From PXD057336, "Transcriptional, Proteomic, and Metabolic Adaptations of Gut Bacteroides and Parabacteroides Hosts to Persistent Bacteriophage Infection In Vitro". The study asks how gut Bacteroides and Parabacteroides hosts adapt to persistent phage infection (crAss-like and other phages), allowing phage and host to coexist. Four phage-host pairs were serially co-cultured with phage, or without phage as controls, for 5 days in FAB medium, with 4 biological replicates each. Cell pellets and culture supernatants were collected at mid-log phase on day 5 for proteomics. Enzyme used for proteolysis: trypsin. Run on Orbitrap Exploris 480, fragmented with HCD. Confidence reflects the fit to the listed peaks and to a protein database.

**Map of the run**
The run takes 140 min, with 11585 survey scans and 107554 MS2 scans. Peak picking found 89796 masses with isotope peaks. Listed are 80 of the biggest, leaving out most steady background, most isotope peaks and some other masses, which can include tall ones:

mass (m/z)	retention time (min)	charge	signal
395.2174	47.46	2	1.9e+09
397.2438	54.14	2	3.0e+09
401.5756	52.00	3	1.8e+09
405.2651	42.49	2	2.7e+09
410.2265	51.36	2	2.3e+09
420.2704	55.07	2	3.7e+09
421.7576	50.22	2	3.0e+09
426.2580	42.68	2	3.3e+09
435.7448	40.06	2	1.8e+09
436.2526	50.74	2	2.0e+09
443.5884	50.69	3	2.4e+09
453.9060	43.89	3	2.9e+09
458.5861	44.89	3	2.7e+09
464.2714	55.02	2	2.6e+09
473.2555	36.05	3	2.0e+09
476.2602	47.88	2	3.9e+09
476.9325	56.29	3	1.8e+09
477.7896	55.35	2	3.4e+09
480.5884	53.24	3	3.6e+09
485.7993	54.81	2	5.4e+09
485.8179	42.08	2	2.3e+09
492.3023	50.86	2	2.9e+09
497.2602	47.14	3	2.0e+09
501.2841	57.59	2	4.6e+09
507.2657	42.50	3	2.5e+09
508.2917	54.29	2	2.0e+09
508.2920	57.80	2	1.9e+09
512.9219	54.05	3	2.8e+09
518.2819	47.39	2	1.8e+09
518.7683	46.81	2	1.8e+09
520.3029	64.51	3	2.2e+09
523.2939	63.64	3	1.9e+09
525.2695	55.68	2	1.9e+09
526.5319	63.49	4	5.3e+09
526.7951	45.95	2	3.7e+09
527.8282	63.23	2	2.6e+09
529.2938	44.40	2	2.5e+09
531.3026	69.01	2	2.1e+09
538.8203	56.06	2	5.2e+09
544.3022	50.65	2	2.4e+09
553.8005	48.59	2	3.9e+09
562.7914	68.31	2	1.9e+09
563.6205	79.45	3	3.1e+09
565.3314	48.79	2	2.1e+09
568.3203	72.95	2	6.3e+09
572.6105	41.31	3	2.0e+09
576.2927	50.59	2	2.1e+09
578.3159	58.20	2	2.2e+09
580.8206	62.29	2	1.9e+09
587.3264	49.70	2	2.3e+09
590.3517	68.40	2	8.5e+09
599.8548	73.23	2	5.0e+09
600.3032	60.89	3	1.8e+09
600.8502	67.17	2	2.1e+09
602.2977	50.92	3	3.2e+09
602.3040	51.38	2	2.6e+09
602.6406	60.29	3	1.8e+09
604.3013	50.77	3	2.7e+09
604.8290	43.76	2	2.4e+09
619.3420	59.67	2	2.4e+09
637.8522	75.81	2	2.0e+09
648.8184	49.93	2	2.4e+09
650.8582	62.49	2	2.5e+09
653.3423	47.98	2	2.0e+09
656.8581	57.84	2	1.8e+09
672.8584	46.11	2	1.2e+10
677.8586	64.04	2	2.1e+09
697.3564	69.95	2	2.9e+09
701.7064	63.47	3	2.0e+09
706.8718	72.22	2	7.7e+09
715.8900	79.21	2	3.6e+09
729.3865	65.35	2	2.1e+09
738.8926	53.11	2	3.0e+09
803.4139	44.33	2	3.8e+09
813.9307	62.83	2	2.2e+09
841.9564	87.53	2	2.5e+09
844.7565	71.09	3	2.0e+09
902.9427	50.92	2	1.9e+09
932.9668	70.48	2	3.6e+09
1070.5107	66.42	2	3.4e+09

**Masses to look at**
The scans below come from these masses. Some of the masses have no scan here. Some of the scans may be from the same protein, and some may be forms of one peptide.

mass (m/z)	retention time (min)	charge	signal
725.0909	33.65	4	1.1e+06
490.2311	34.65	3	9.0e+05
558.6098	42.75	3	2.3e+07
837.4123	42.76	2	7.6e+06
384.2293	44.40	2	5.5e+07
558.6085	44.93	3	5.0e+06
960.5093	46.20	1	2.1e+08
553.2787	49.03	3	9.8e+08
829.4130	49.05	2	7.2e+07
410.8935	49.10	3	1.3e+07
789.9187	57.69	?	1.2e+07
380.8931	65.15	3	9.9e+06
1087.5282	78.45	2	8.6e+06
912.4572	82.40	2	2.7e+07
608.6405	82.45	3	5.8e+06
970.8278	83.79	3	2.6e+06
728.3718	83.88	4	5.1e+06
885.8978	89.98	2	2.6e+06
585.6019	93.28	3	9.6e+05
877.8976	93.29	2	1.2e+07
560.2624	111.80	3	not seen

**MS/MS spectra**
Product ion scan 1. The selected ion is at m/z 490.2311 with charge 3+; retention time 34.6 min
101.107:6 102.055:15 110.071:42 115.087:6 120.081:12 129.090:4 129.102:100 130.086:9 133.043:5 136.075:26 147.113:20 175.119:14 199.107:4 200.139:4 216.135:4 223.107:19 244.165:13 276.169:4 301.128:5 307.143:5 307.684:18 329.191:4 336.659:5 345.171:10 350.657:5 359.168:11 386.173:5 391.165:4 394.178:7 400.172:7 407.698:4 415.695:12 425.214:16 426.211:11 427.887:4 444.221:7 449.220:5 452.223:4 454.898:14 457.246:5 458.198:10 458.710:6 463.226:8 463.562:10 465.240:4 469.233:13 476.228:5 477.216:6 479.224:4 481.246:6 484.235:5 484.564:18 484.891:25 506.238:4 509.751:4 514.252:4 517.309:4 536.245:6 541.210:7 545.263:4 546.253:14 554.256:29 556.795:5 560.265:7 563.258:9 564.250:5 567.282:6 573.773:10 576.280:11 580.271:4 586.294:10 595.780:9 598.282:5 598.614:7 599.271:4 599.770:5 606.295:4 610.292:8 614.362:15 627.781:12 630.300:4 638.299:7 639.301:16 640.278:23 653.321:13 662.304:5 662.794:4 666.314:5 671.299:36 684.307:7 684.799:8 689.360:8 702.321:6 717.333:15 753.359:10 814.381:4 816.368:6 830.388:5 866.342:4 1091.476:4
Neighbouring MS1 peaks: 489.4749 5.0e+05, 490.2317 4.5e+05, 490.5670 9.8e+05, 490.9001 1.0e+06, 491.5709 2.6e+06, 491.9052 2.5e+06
Peak labels: 175.119 y1 +R, 425.214 y3 +SY, 554.256 y4 +E, 653.321 y5 +V, 666.314 y11^2, 301.128 b2 +HY, 702.321 b6, 816.368 b7 +N, 536.245 y4-H2O, 684.307 b6-H2O, 400.172 b7-NH3^2, 449.220 b8-H2O^2, 101.107 imm K, 102.055 imm E, 110.071 imm H, 136.075 imm Y
Suggested sequence: HYKESGNVESYR
Est. probability: 99%
Likely also present: KSYGGSHIVM[Oxidation]SC[Carbamidomethyl]K (3+), giving 147.113 y1, 216.135 b2, 307.143 y2, 394.178 y3, 541.210 y4, 580.271 b6, 640.278 y5, 717.333 b7, 753.359 y6

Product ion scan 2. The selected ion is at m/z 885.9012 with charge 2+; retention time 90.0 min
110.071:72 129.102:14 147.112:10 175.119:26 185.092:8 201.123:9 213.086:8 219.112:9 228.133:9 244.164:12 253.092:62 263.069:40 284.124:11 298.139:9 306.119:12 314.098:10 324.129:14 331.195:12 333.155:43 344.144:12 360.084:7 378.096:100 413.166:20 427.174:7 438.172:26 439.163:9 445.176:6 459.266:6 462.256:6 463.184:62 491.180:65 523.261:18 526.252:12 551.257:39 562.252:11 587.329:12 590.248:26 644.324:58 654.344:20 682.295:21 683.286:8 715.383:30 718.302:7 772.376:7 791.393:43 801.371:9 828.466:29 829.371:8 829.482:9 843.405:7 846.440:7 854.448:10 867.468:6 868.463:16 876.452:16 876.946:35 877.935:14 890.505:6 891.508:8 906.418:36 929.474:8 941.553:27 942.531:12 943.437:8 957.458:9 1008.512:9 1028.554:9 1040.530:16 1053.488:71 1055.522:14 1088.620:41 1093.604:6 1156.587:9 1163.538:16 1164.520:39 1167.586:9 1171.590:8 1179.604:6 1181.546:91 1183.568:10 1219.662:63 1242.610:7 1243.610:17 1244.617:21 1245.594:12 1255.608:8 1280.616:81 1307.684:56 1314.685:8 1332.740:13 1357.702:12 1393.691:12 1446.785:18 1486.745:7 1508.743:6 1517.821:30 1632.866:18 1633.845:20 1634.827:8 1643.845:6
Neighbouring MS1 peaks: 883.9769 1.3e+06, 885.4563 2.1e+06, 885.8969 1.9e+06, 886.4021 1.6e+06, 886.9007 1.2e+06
Peak labels: 147.112 y1 +K, 244.164 y2 +P, 331.195 y3 +S, 644.324 y6 +PTD, 791.393 y7 +F, 906.418 y8 +D, 1053.488 y9 +F, 1181.546 y10 +Q, 1280.616 y11 +V, 1393.691 y12 +I, 263.069 b2 +M[Oxidation]D, 378.096 b3 +D, 491.180 b4 +I, 590.248 b5 +V, 718.302 b6 +Q, 129.102 y1-H2O, 1163.538 y10-H2O, 1164.520 y10-NH3, 314.098 b3-CH4SO, 360.084 b3-H2O, 526.252 b5-CH4SO, 801.371 b7-CH4SO, 463.184 a4, 562.252 a5, 344.144 internal-DDI
Suggested sequence: M[Oxidation]DDIVQFDFPTDSPK
Est. probability: 99%
Likely also present: HDANIMFLIQQANVR (2+), giving 175.119 y1, 253.092 b2, 324.129 b3, 438.172 b4, 459.266 y4, 551.257 b5, 587.329 y5, 682.295 b6, 715.383 y6, 828.466 y7, 941.553 y8, 1088.620 y9, 1219.662 y10, 1332.740 y11, 1446.785 y12, 1517.821 y13

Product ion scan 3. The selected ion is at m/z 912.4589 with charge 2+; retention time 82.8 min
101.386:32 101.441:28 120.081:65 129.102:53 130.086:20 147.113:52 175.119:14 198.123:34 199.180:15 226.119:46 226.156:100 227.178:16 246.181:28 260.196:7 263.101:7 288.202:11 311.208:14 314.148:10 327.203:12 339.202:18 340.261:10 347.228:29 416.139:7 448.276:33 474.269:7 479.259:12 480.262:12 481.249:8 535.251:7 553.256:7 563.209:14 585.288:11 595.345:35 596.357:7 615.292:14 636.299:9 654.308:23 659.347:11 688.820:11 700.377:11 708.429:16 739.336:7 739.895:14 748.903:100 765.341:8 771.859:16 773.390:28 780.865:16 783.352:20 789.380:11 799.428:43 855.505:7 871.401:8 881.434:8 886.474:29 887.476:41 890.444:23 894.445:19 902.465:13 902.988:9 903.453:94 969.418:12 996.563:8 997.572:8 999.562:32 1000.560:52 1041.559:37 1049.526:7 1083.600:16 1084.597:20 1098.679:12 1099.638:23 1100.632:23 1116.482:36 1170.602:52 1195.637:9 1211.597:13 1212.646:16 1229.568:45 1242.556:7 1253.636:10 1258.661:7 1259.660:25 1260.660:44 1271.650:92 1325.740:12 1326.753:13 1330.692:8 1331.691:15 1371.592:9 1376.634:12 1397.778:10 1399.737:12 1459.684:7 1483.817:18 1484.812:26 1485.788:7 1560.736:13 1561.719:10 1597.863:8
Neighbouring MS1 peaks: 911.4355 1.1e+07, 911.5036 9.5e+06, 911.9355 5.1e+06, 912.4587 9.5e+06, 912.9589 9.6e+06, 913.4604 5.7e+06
Peak labels: 147.113 y1 +K, 481.249 y4 +GYN, 871.401 y8, 1242.556 y11 +ENQ, 1371.592 y12 +E, 227.178 b2 +LI, 340.261 b3 +L, 129.102 y1-H2O, 130.086 y1-NH3, 199.180 a2, 903.453 prec-H2O^2, 120.081 imm F
Suggested sequence: LILLEENQGFADGYNK
Est. probability: 90%
Likely also present: FDDNAC[Carbamidomethyl]VLLNNAGEIR (2+), giving 175.119 y1, 474.269 y4, 659.347 y6, 999.562 y9, 1258.661 y11

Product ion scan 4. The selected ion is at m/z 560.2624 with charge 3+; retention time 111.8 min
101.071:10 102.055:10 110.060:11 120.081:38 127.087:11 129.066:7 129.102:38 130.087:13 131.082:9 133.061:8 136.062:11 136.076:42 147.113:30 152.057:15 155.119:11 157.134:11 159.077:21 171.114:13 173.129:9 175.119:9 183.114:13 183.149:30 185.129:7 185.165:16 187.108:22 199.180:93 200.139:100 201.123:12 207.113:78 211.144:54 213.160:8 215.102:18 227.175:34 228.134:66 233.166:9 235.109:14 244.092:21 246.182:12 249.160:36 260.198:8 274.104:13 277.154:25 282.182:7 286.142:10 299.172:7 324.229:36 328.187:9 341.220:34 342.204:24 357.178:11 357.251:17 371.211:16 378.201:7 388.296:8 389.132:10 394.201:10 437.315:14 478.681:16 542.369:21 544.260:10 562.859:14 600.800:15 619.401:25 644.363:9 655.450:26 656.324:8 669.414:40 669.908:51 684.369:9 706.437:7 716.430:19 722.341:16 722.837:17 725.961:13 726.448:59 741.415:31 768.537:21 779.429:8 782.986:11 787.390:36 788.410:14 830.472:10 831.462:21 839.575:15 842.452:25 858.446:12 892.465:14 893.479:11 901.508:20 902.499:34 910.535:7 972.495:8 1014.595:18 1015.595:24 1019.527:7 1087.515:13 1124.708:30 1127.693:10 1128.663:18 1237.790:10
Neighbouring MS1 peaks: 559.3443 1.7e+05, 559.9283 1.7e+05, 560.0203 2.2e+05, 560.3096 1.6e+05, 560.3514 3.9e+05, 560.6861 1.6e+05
Peak labels: none made
Suggested sequence: not identified
Some peaks fit a peptide that may have been co-isolated: LLDVIGDLALIGKPIK (3+), giving 147.113 y1, 227.175 b2, 260.198 y2, 342.204 b3, 357.251 y3, 542.369 y5, 655.450 y6, 768.537 y7, 839.575 y8, 1124.708 y11, 1237.790 y12

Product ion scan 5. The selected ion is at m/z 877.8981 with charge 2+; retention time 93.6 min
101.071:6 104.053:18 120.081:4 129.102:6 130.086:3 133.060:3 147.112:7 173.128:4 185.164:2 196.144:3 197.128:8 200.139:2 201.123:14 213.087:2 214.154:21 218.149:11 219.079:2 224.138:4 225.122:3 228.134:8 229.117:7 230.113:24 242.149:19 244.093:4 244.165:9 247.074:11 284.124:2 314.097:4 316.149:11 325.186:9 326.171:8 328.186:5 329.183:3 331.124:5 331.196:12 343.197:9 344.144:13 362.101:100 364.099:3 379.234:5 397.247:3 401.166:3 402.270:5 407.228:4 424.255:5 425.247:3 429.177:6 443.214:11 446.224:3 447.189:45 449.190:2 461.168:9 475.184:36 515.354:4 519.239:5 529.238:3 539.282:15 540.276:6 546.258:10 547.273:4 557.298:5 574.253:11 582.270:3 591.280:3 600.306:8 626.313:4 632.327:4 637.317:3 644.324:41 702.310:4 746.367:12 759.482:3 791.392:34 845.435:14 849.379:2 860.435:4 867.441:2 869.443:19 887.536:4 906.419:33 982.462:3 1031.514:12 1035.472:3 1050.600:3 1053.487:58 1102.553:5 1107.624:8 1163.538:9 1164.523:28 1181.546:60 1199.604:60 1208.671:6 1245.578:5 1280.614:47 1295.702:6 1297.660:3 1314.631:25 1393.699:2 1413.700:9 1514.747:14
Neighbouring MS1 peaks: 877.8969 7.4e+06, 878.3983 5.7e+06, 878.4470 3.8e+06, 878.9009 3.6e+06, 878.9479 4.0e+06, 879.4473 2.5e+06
Against scan 2, the neutral mass is about 16.01 Da lighter. The peaks in common include scan 2's y3, y6, y7, y8, y9, y10, y11 and y12. Moved by the same mass: scan 2's b4 to 475.184, b5 to 574.253, b6 to 702.310.
Peak labels: 147.112 y1 +K, 244.165 y2 +P, 331.196 y3 +S, 446.224 y4 +D, 547.273 y5 +T, 644.324 y6 +P, 791.392 y7 +F, 906.419 y8 +D, 1053.487 y9 +F, 1181.546 y10 +Q, 591.280 y10^2, 1280.614 y11 +V, 1393.699 y12 +I, 247.074 b2 +MD, 362.101 b3 +D, 475.184 b4 +I, 574.253 b5 +V, 702.310 b6 +Q, 849.379 b7 +F, 129.102 y1-H2O, 130.086 y1-NH3, 626.313 y6-H2O, 1035.472 y9-H2O, 1163.538 y10-H2O, 1164.523 y10-NH3, 582.270 y10-H2O^2, 219.079 a2, 447.189 a4, 546.258 a5, 200.139 internal-VQ-CO, 201.123 internal-DI-CO, 228.134 internal-VQ, 229.117 internal-DI, 328.186 internal-DIV, 344.144 internal-DDI, 401.166 internal-PTDS, 443.214 internal-DDIV, 101.071 imm Q, 104.053 imm M, 120.081 imm F
Suggested sequence: MDDIVQFDFPTDSPK
Est. probability: 99%
Likely also present: QLTVDPAWVNLADDAK (2+), giving 218.149 y2, 242.149 b2, 343.197 b3, 519.239 y5, 632.327 y6, 746.367 y7, 845.435 y8, 1031.514 y9, 1102.553 y10, 1199.604 y11, 1314.631 y12, 1413.700 y13, 1514.747 y14

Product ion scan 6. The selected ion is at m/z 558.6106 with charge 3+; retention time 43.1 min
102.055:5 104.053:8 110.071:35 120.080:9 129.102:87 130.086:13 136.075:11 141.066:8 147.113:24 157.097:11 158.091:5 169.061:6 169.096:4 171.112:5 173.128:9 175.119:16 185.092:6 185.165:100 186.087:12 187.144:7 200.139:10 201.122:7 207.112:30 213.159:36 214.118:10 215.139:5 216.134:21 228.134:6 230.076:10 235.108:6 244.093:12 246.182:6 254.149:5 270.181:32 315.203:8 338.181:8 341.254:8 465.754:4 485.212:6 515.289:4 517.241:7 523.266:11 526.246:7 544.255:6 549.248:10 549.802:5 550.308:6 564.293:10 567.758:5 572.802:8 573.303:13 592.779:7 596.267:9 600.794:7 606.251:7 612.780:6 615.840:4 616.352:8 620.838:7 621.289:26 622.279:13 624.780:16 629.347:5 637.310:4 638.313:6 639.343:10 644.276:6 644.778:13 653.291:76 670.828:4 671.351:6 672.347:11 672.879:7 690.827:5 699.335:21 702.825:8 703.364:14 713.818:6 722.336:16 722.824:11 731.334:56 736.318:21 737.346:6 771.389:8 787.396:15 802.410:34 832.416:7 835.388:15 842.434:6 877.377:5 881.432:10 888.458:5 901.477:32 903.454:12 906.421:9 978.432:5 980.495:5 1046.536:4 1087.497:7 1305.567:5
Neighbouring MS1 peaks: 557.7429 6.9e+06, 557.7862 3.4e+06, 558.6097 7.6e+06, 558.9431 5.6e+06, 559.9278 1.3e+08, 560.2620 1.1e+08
Peak labels: 175.119 y1 +R, 338.181 y2 +Y, 485.212 y3 +M[Oxidation], 622.279 y4 +H, 736.318 y5 +N, 835.388 y6 +V, 906.421 y7 +A, 567.758 y10^2 +GGN, 596.267 y11^2 +G, 624.780 y12^2 +G, 1305.567 y13 +G, 653.291 y13^2, 702.825 y14^2 +V, 731.334 y15^2 +G, 213.159 b2 +VI, 270.181 b3 +G, 158.091 y1-NH3, 771.389 y6-CH4SO, 592.779 y12-CH4SO^2, 621.289 y13-CH4SO^2, 644.778 y13-NH3^2, 670.828 y14-CH4SO^2, 699.335 y15-CH4SO^2, 722.824 y15-NH3^2, 185.165 a2, 214.118 internal-GVG, 104.053 imm M, 110.071 imm H, 136.075 imm Y
Suggested sequence: VIGVGGGGGNAVNHM[Oxidation]YR
Est. probability: 99%
Likely also present: SKVYTYSLR (2+), giving 216.134 b2, 315.203 b3, 639.343 y5, 802.410 y6, 901.477 y7

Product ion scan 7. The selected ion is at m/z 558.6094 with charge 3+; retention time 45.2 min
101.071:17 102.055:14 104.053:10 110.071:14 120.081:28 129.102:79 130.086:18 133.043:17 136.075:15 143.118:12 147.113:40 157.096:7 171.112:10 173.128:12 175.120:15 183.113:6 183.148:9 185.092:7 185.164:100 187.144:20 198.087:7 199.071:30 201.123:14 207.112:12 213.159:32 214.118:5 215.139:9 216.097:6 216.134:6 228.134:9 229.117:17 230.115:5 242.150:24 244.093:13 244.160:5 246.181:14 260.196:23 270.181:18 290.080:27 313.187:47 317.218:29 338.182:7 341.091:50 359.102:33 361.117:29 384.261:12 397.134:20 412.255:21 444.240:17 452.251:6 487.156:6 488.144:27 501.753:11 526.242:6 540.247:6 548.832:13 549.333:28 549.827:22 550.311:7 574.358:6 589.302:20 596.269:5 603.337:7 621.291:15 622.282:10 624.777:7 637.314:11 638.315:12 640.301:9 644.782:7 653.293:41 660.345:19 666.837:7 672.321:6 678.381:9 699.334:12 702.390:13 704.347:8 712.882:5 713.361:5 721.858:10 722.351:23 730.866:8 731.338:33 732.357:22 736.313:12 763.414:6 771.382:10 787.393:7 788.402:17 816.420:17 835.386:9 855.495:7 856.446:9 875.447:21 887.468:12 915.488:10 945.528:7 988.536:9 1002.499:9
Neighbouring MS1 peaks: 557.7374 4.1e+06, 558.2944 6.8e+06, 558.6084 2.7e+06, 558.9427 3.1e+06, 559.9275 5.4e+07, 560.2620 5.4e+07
The same precursor as scan 6, but 2 min later. Shared peaks include scan 6's y2, y4, y5, y6, y11^2, y12^2, y13^2 and y15^2.
Peak labels: 175.120 y1 +R, 338.182 y2 +Y, 622.282 y4 +HM[Oxidation], 736.313 y5 +N, 835.386 y6 +V, 596.269 y11^2, 624.777 y12^2 +G, 653.293 y13^2 +G, 731.338 y15^2 +GV, 213.159 b2 +VI, 270.181 b3 +G, 672.321 y5-CH4SO, 621.291 y13-CH4SO^2, 644.782 y13-NH3^2, 699.334 y15-CH4SO^2, 185.164 a2, 214.118 internal-GVG, 104.053 imm M, 110.071 imm H, 136.075 imm Y
Suggested sequence: VIGVGGGGGNAVNHM[Oxidation]YR
Est. probability: 99%
Likely also present: LDVQAHAFSK (2+), giving 147.113 y1, 229.117 b2, 452.251 y4, 660.345 y6, 788.402 y7, 887.468 y8, 1002.499 y9

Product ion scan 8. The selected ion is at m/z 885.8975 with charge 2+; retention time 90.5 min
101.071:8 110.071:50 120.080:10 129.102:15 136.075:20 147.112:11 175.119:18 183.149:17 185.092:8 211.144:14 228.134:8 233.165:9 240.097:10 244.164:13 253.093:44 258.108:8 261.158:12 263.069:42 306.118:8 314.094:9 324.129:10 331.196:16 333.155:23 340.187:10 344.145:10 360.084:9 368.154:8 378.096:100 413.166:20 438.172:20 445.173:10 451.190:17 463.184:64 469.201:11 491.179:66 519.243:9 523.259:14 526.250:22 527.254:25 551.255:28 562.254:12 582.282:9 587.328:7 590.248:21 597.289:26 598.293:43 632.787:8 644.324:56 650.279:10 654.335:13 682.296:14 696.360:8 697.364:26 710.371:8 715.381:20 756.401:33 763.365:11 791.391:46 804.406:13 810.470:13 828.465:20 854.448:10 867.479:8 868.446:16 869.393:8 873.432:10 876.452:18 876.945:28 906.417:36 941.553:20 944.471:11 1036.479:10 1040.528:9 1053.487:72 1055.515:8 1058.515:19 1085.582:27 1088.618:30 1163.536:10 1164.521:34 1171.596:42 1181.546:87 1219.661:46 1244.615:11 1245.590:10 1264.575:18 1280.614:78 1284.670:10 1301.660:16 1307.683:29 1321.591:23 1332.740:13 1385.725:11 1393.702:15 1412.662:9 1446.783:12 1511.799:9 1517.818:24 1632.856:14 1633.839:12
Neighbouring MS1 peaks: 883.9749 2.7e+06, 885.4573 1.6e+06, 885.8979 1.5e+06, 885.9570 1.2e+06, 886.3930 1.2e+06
The same precursor as scan 2 and at about the same time. Recurring here: that scan's y3, y6, y7, y8, y9, y10, y11 and y12.
Peak labels: 147.112 y1 +K, 244.164 y2 +P, 331.196 y3 +S, 644.324 y6 +PTD, 791.391 y7 +F, 906.417 y8 +D, 1053.487 y9 +F, 1181.546 y10 +Q, 1280.614 y11 +V, 1393.702 y12 +I, 263.069 b2 +M[Oxidation]D, 378.096 b3 +D, 491.179 b4 +I, 590.248 b5 +V, 129.102 y1-H2O, 1163.536 y10-H2O, 1164.521 y10-NH3, 360.084 b3-H2O, 526.250 b5-CH4SO, 463.184 a4, 562.254 a5, 344.145 internal-DDI, 101.071 imm Q, 120.080 imm F
Suggested sequence: M[Oxidation]DDIVQFDFPTDSPK
Est. probability: 99%
Likely also present: HDANIMFLIQQANVR (2+), giving 175.119 y1, 253.093 b2, 324.129 b3, 438.172 b4, 551.255 b5, 587.328 y5, 682.296 b6, 715.381 y6, 828.465 y7, 941.553 y8, 1088.618 y9, 1219.661 y10, 1332.740 y11, 1446.783 y12, 1517.818 y13, 1632.856 y14

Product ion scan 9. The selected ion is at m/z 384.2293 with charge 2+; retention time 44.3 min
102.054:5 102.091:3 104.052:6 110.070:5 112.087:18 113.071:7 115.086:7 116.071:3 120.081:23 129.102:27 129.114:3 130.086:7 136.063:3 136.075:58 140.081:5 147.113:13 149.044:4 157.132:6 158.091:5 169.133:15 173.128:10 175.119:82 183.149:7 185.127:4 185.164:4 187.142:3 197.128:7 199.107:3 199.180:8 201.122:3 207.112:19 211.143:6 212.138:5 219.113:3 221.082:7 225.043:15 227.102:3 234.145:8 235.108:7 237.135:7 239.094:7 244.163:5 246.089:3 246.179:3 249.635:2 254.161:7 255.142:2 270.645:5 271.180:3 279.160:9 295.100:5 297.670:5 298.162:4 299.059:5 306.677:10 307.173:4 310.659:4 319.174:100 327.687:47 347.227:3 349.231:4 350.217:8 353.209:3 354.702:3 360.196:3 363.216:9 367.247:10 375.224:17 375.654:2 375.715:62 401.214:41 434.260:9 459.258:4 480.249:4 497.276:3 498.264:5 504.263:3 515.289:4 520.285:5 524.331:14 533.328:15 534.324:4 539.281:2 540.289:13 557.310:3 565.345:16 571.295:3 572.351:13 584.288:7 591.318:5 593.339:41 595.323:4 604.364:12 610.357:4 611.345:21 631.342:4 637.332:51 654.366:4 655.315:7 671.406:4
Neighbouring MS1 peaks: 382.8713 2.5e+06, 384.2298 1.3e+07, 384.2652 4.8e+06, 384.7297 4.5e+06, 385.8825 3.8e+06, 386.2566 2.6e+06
Peak labels: none made
Suggested sequence: no peptide assigned

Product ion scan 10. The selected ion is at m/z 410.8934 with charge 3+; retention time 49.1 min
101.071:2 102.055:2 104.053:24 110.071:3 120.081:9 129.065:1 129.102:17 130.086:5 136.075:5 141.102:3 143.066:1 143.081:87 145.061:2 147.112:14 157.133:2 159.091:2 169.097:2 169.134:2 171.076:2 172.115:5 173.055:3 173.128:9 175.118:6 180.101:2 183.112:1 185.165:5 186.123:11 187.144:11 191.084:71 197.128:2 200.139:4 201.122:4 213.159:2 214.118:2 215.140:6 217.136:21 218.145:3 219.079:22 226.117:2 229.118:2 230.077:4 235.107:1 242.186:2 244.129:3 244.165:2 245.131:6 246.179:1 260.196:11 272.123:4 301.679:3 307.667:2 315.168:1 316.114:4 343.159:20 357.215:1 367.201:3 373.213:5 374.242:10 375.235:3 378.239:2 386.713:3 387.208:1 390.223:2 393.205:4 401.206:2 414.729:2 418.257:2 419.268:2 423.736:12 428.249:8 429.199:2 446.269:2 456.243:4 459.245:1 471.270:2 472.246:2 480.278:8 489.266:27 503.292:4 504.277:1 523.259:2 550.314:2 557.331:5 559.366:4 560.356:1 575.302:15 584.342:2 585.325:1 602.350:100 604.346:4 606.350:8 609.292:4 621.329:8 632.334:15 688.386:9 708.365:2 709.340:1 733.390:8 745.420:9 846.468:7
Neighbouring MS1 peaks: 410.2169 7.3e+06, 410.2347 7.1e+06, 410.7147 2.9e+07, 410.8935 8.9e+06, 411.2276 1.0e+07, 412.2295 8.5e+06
Peak labels: none made
Suggested sequence: not identified

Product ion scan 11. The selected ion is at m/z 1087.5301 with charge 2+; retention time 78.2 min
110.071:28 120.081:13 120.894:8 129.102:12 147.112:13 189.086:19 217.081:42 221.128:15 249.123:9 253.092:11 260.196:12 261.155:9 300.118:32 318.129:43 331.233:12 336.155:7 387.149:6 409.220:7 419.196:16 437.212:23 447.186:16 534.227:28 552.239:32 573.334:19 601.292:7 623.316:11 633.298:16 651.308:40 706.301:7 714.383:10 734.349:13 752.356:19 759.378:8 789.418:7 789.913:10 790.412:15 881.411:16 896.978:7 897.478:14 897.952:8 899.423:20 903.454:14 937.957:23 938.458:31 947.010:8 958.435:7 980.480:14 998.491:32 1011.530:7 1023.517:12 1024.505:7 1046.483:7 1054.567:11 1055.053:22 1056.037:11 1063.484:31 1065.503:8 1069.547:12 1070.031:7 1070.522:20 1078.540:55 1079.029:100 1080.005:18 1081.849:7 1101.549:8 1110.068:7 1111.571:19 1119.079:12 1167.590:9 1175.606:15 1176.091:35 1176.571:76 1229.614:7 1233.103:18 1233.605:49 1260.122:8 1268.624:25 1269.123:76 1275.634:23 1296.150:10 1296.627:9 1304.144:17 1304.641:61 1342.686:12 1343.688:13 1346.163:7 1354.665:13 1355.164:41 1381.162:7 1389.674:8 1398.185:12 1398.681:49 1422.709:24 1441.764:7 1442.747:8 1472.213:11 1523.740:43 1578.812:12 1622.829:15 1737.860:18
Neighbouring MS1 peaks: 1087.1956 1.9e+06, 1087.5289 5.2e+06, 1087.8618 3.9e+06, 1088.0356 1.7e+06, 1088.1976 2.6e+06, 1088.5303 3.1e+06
Peak labels: 147.112 y1 +K, 260.196 y2 +L, 331.233 y3 +A, 573.334 y5 +NQ, 789.418 y7 +TD, 903.454 y8 +N, 1063.484 y9 +C[Carbamidomethyl], 1176.571 y10 +L, 1275.634 y11 +V, 1422.709 y12 +F, 1523.740 y13 +T, 1622.829 y14 +V, 1737.860 y15 +D, 937.957 y16^2 +H, 437.212 b4, 552.239 b5 +D, 651.308 b6 +V, 752.356 b7 +T, 899.423 b8 +F, 998.491 b9 +V, 1111.571 b10 +L, 129.102 y1-H2O, 534.227 b5-H2O, 633.298 b6-H2O, 734.349 b7-H2O, 881.411 b8-H2O, 980.480 b9-H2O, 409.220 a4, 623.316 a6, 1079.029 prec-NH3^2, 221.128 internal-TF-CO, 249.123 internal-TF, 253.092 internal-HD, 110.071 imm H, 120.081 imm F, 938.458 y16^2 13C
Suggested sequence: EGIHDVTFVLC[Carbamidomethyl]NTDNQALK
Est. probability: 99%
Likely also present: SETFSTAADNQSEVTIHVLQGERPMAAQNK (3+), giving 217.081 b2, 261.155 y2, 318.129 b3, 759.378 y7, 1101.549 y10, 1342.686 y12, 1441.764 y13, 1578.812 y14

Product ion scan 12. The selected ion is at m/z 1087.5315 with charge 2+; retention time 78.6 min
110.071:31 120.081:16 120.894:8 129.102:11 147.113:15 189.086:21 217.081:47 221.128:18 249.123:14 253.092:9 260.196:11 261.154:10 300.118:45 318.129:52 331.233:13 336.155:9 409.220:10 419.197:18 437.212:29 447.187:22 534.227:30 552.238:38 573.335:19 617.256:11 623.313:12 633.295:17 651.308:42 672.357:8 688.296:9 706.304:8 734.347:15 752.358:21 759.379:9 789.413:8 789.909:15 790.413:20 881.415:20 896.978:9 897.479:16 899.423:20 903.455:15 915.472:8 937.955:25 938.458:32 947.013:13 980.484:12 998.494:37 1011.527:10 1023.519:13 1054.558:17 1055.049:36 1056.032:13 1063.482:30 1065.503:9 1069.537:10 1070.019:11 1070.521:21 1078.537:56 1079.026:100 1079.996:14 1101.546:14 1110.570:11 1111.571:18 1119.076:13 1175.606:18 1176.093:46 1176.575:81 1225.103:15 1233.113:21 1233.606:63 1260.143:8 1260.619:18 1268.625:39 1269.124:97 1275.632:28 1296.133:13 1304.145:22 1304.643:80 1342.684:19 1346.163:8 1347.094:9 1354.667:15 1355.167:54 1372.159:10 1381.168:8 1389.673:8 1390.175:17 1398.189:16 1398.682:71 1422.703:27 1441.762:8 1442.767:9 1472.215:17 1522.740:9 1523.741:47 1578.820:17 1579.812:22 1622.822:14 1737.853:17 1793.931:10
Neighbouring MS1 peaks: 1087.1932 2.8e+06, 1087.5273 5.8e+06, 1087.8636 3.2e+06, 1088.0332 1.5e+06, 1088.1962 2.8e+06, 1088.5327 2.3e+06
The same precursor as scan 11 and at about the same time. The peaks in common include that scan's y9, y10, y11, y12, y13, y14, y15 and y16^2.
Peak labels: 147.113 y1 +K, 260.196 y2 +L, 331.233 y3 +A, 573.335 y5 +NQ, 789.413 y7 +TD, 903.455 y8 +N, 1063.482 y9 +C[Carbamidomethyl], 1176.575 y10 +L, 1275.632 y11 +V, 1422.703 y12 +F, 1523.741 y13 +T, 1622.822 y14 +V, 1737.853 y15 +D, 937.955 y16^2 +H, 437.212 b4, 552.238 b5 +D, 651.308 b6 +V, 752.358 b7 +T, 899.423 b8 +F, 998.494 b9 +V, 1111.571 b10 +L, 129.102 y1-H2O, 419.197 b4-H2O, 534.227 b5-H2O, 633.295 b6-H2O, 734.347 b7-H2O, 881.415 b8-H2O, 980.484 b9-H2O, 409.220 a4, 623.313 a6, 1078.537 prec-H2O^2, 1079.026 prec-NH3^2, 110.071 imm H, 120.081 imm F, 938.458 y16^2 13C
Suggested sequence: EGIHDVTFVLC[Carbamidomethyl]NTDNQALK
Est. probability: 99%
Likely also present: SETFSTAADNQSEVTIHVLQGERPMAAQNK (3+), giving 217.081 b2, 261.154 y2, 318.129 b3, 759.379 y7, 1101.546 y10, 1342.684 y12, 1441.762 y13, 1578.820 y14

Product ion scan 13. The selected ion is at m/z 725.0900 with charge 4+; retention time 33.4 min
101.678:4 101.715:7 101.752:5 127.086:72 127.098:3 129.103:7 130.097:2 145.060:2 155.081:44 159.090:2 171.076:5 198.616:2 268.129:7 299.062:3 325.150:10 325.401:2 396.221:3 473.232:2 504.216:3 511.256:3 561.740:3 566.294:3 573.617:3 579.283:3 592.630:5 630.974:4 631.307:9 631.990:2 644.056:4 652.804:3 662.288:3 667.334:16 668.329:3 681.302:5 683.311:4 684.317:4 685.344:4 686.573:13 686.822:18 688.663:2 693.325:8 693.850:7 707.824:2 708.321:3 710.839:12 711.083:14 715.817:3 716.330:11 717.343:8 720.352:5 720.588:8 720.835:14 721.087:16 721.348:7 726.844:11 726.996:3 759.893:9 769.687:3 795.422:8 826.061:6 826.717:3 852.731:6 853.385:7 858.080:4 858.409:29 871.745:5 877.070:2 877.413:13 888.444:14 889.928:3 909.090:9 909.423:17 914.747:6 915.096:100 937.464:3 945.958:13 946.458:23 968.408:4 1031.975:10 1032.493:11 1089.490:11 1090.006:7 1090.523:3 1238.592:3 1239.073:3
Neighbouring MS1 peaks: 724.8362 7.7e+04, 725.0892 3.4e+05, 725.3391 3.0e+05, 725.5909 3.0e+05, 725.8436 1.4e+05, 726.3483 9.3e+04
Peak labels: none made
Suggested sequence: not identified

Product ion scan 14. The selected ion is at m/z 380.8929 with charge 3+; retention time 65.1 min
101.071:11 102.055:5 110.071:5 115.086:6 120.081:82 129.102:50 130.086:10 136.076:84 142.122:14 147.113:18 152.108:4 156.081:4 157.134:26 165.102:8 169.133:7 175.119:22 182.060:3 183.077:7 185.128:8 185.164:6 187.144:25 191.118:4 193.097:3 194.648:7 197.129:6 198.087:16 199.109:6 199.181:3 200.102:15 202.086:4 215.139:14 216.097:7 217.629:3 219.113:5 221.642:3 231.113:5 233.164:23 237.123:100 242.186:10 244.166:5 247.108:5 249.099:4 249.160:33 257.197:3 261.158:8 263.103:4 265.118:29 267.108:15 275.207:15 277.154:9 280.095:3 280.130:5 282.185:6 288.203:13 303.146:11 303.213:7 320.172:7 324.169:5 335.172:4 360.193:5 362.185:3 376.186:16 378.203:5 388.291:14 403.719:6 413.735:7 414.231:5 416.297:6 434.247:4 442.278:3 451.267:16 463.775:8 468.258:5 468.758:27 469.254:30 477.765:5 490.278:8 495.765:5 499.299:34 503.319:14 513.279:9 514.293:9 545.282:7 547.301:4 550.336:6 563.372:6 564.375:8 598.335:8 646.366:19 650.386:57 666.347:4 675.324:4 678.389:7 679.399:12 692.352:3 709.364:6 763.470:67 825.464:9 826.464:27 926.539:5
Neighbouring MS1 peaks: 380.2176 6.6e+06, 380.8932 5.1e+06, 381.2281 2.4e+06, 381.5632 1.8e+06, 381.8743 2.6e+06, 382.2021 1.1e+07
Peak labels: 147.113 y1 +K, 275.207 y2 +K, 388.291 y3 +L, 194.648 y3^2, 503.319 y4 +D, 650.386 y5 +F, 763.470 y6 +L, 926.539 y7 +Y, 463.775 y7^2, 514.293 y8^2 +T, 215.139 b2 +LT, 378.203 b3 +Y, 129.102 y1-H2O, 130.086 y1-NH3, 257.197 y2-H2O, 197.129 b2-H2O, 360.193 b3-H2O, 187.144 a2, 376.186 internal-LFD, 120.081 imm F, 136.076 imm Y
Suggested sequence: LTYLFDLKK
Est. probability: 50%
Not ruled out: ITYLFDLKK (confidence 50%)
These differ only by I and L, which have the same mass.

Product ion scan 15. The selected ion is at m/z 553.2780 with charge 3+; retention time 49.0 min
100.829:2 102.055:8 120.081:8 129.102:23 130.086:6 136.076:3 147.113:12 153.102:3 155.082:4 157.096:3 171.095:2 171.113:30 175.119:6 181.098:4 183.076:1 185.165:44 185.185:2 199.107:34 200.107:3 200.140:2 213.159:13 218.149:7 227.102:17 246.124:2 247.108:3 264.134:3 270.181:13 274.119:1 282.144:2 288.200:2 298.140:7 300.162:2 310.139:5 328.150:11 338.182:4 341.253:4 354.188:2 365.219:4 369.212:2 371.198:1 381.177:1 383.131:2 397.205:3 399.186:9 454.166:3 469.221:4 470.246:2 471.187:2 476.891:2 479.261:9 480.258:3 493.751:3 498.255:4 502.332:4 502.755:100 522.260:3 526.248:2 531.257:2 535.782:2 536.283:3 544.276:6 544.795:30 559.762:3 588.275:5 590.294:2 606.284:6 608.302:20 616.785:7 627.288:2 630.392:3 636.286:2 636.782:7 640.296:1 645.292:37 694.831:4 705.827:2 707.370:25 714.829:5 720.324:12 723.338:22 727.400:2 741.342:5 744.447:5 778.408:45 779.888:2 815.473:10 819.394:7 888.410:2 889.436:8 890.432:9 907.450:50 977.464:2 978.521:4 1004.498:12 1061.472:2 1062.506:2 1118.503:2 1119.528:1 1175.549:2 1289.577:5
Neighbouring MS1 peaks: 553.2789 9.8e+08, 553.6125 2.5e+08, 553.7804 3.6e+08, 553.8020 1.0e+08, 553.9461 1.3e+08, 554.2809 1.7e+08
Compared with scan 7, this peptide measures about 15.99 Da lighter. Shared peaks include that scan's b2, b3, y1 and y2. Shifted by that mass, divided by the ion's charge: scan 7's y4 to 606.284, y5 to 720.324, y6 to 819.394, y11^2 to 588.275, y12^2 to 616.785.
Peak labels: 175.119 y1 +R, 338.182 y2 +Y, 469.221 y3 +M, 606.284 y4 +H, 720.324 y5 +N, 819.394 y6 +V, 890.432 y7 +A, 531.257 y9^2 +GN, 1118.503 y10 +G, 559.762 y10^2, 1175.549 y11 +G, 588.275 y11^2, 616.785 y12^2 +G, 1289.577 y13 +G, 645.292 y13^2, 694.831 y14^2 +V, 723.338 y15^2 +G, 779.888 y16^2 +I, 213.159 b2 +VI, 270.181 b3 +G, 636.782 y13-NH3^2, 714.829 y15-NH3^2, 185.165 a2, 136.076 imm Y
Suggested sequence: VIGVGGGGGNAVNHMYR
Est. probability: 99%

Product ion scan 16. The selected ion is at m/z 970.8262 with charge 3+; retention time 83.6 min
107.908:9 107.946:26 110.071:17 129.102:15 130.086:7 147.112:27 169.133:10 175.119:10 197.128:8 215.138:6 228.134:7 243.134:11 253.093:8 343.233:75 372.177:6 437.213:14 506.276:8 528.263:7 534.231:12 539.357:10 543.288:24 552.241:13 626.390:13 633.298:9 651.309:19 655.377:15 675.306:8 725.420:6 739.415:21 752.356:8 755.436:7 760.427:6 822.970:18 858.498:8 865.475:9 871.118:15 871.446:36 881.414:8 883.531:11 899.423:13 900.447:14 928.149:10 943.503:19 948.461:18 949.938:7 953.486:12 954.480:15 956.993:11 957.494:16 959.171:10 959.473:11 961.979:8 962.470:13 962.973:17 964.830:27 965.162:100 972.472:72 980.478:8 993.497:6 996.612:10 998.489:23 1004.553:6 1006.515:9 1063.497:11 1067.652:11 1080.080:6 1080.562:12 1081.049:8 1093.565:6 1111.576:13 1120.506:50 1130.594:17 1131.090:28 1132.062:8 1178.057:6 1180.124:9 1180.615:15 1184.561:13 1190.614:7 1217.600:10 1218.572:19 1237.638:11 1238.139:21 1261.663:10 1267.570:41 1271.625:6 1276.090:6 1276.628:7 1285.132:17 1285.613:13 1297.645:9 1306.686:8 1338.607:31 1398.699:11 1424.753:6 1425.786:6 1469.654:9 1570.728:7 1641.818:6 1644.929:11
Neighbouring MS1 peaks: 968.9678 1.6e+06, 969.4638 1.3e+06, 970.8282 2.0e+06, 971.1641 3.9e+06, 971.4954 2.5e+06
Compared with scan 12, this peptide measures about 736.41 Da heavier. The peaks in common include scan 12's b4, b5, b6, b7, b8, b9, b10 and y1. Shifted by that mass: scan 12's y2 to 996.612 (y9 here), y3 to 1067.652 (y10 here).
Peak labels: 147.112 y1 +K, 343.233 y3 +PV, 539.357 y5 +PV, 626.390 y6 +S, 755.436 y7 +E, 883.531 y8 +K, 996.612 y9 +L, 1067.652 y10 +A, 655.377 y12^2 +NQ, 1424.753 y13 +D, 900.447 y16^2 +C[Carbamidomethyl]NT, 956.993 y17^2 +L, 1006.515 y18^2 +V, 1080.080 y19^2 +F, 1130.594 y20^2 +T, 1180.124 y21^2 +V, 1237.638 y22^2 +D, 437.213 b4, 552.241 b5 +D, 651.309 b6 +V, 752.356 b7 +T, 899.423 b8 +F, 998.489 b9 +V, 1111.576 b10 +L, 1271.625 b11 +C[Carbamidomethyl], 129.102 y1-H2O, 130.086 y1-NH3, 948.461 y17-NH3^2, 1297.645 y23-NH3^2, 534.231 b5-H2O, 633.298 b6-H2O, 881.414 b8-H2O, 980.478 b9-H2O, 1093.565 b10-H2O, 1469.654 b13-NH3, 1178.057 b21-NH3^2, 1276.090 b23-NH3^2, 964.830 prec-H2O^3, 965.162 prec-NH3^3, 169.133 internal-PV-CO, 197.128 internal-PV, 253.093 internal-HD, 110.071 imm H, 957.494 y17^2 13C, 1131.090 y20^2 13C, 1180.615 y21^2 13C, 1238.139 y22^2 13C
Suggested sequence: EGIHDVTFVLC[Carbamidomethyl]NTDNQALKESPVPVK
Est. probability: 99%

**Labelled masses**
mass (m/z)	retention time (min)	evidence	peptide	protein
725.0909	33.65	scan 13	unassigned	-
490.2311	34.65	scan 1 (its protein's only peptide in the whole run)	HYKESGNVESYR	DUF5074 domain-containing protein (A0A6N2WJF8) (rests on one peptide)
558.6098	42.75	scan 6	VIGVGGGGGNAVNHM[Oxidation]YR	ftsZ
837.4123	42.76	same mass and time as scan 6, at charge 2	VIGVGGGGGNAVNHM[Oxidation]YR	ftsZ
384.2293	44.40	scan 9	unassigned	-
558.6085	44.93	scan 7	VIGVGGGGGNAVNHM[Oxidation]YR	ftsZ
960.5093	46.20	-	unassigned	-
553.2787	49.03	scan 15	VIGVGGGGGNAVNHMYR	ftsZ
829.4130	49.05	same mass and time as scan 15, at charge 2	VIGVGGGGGNAVNHMYR	ftsZ
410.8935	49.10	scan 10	unassigned	-
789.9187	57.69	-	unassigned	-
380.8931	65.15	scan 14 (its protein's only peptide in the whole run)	LTYLFDLKK (I or L uncertain)	Outer membrane protein beta-barrel domain-containing protein (A0A139L3D8) (rests on one peptide)
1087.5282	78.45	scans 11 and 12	EGIHDVTFVLC[Carbamidomethyl]NTDNQALK	ftsZ
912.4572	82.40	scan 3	LILLEENQGFADGYNK	Glycosyltransferase family 2 protein (A0A3E4KYU6)
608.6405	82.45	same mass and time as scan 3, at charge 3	LILLEENQGFADGYNK	Glycosyltransferase family 2 protein (A0A3E4KYU6)
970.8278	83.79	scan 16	EGIHDVTFVLC[Carbamidomethyl]NTDNQALKESPVPVK	ftsZ
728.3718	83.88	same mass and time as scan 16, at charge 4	EGIHDVTFVLC[Carbamidomethyl]NTDNQALKESPVPVK	ftsZ
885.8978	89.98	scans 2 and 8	M[Oxidation]DDIVQFDFPTDSPK	ftsZ
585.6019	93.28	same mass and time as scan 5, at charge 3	MDDIVQFDFPTDSPK	ftsZ
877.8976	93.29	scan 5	MDDIVQFDFPTDSPK	ftsZ
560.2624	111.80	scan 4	unassigned	-

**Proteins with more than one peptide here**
- Scans 2, 5, 6, 7, 8, 11, 12, 15 and 16: 4 peptides of Cell division protein FtsZ (ftsZ, A0A412YLW5, Bacteroides intestinalis). These scans cover residues 1-15 and 19-61 of its 439 residues.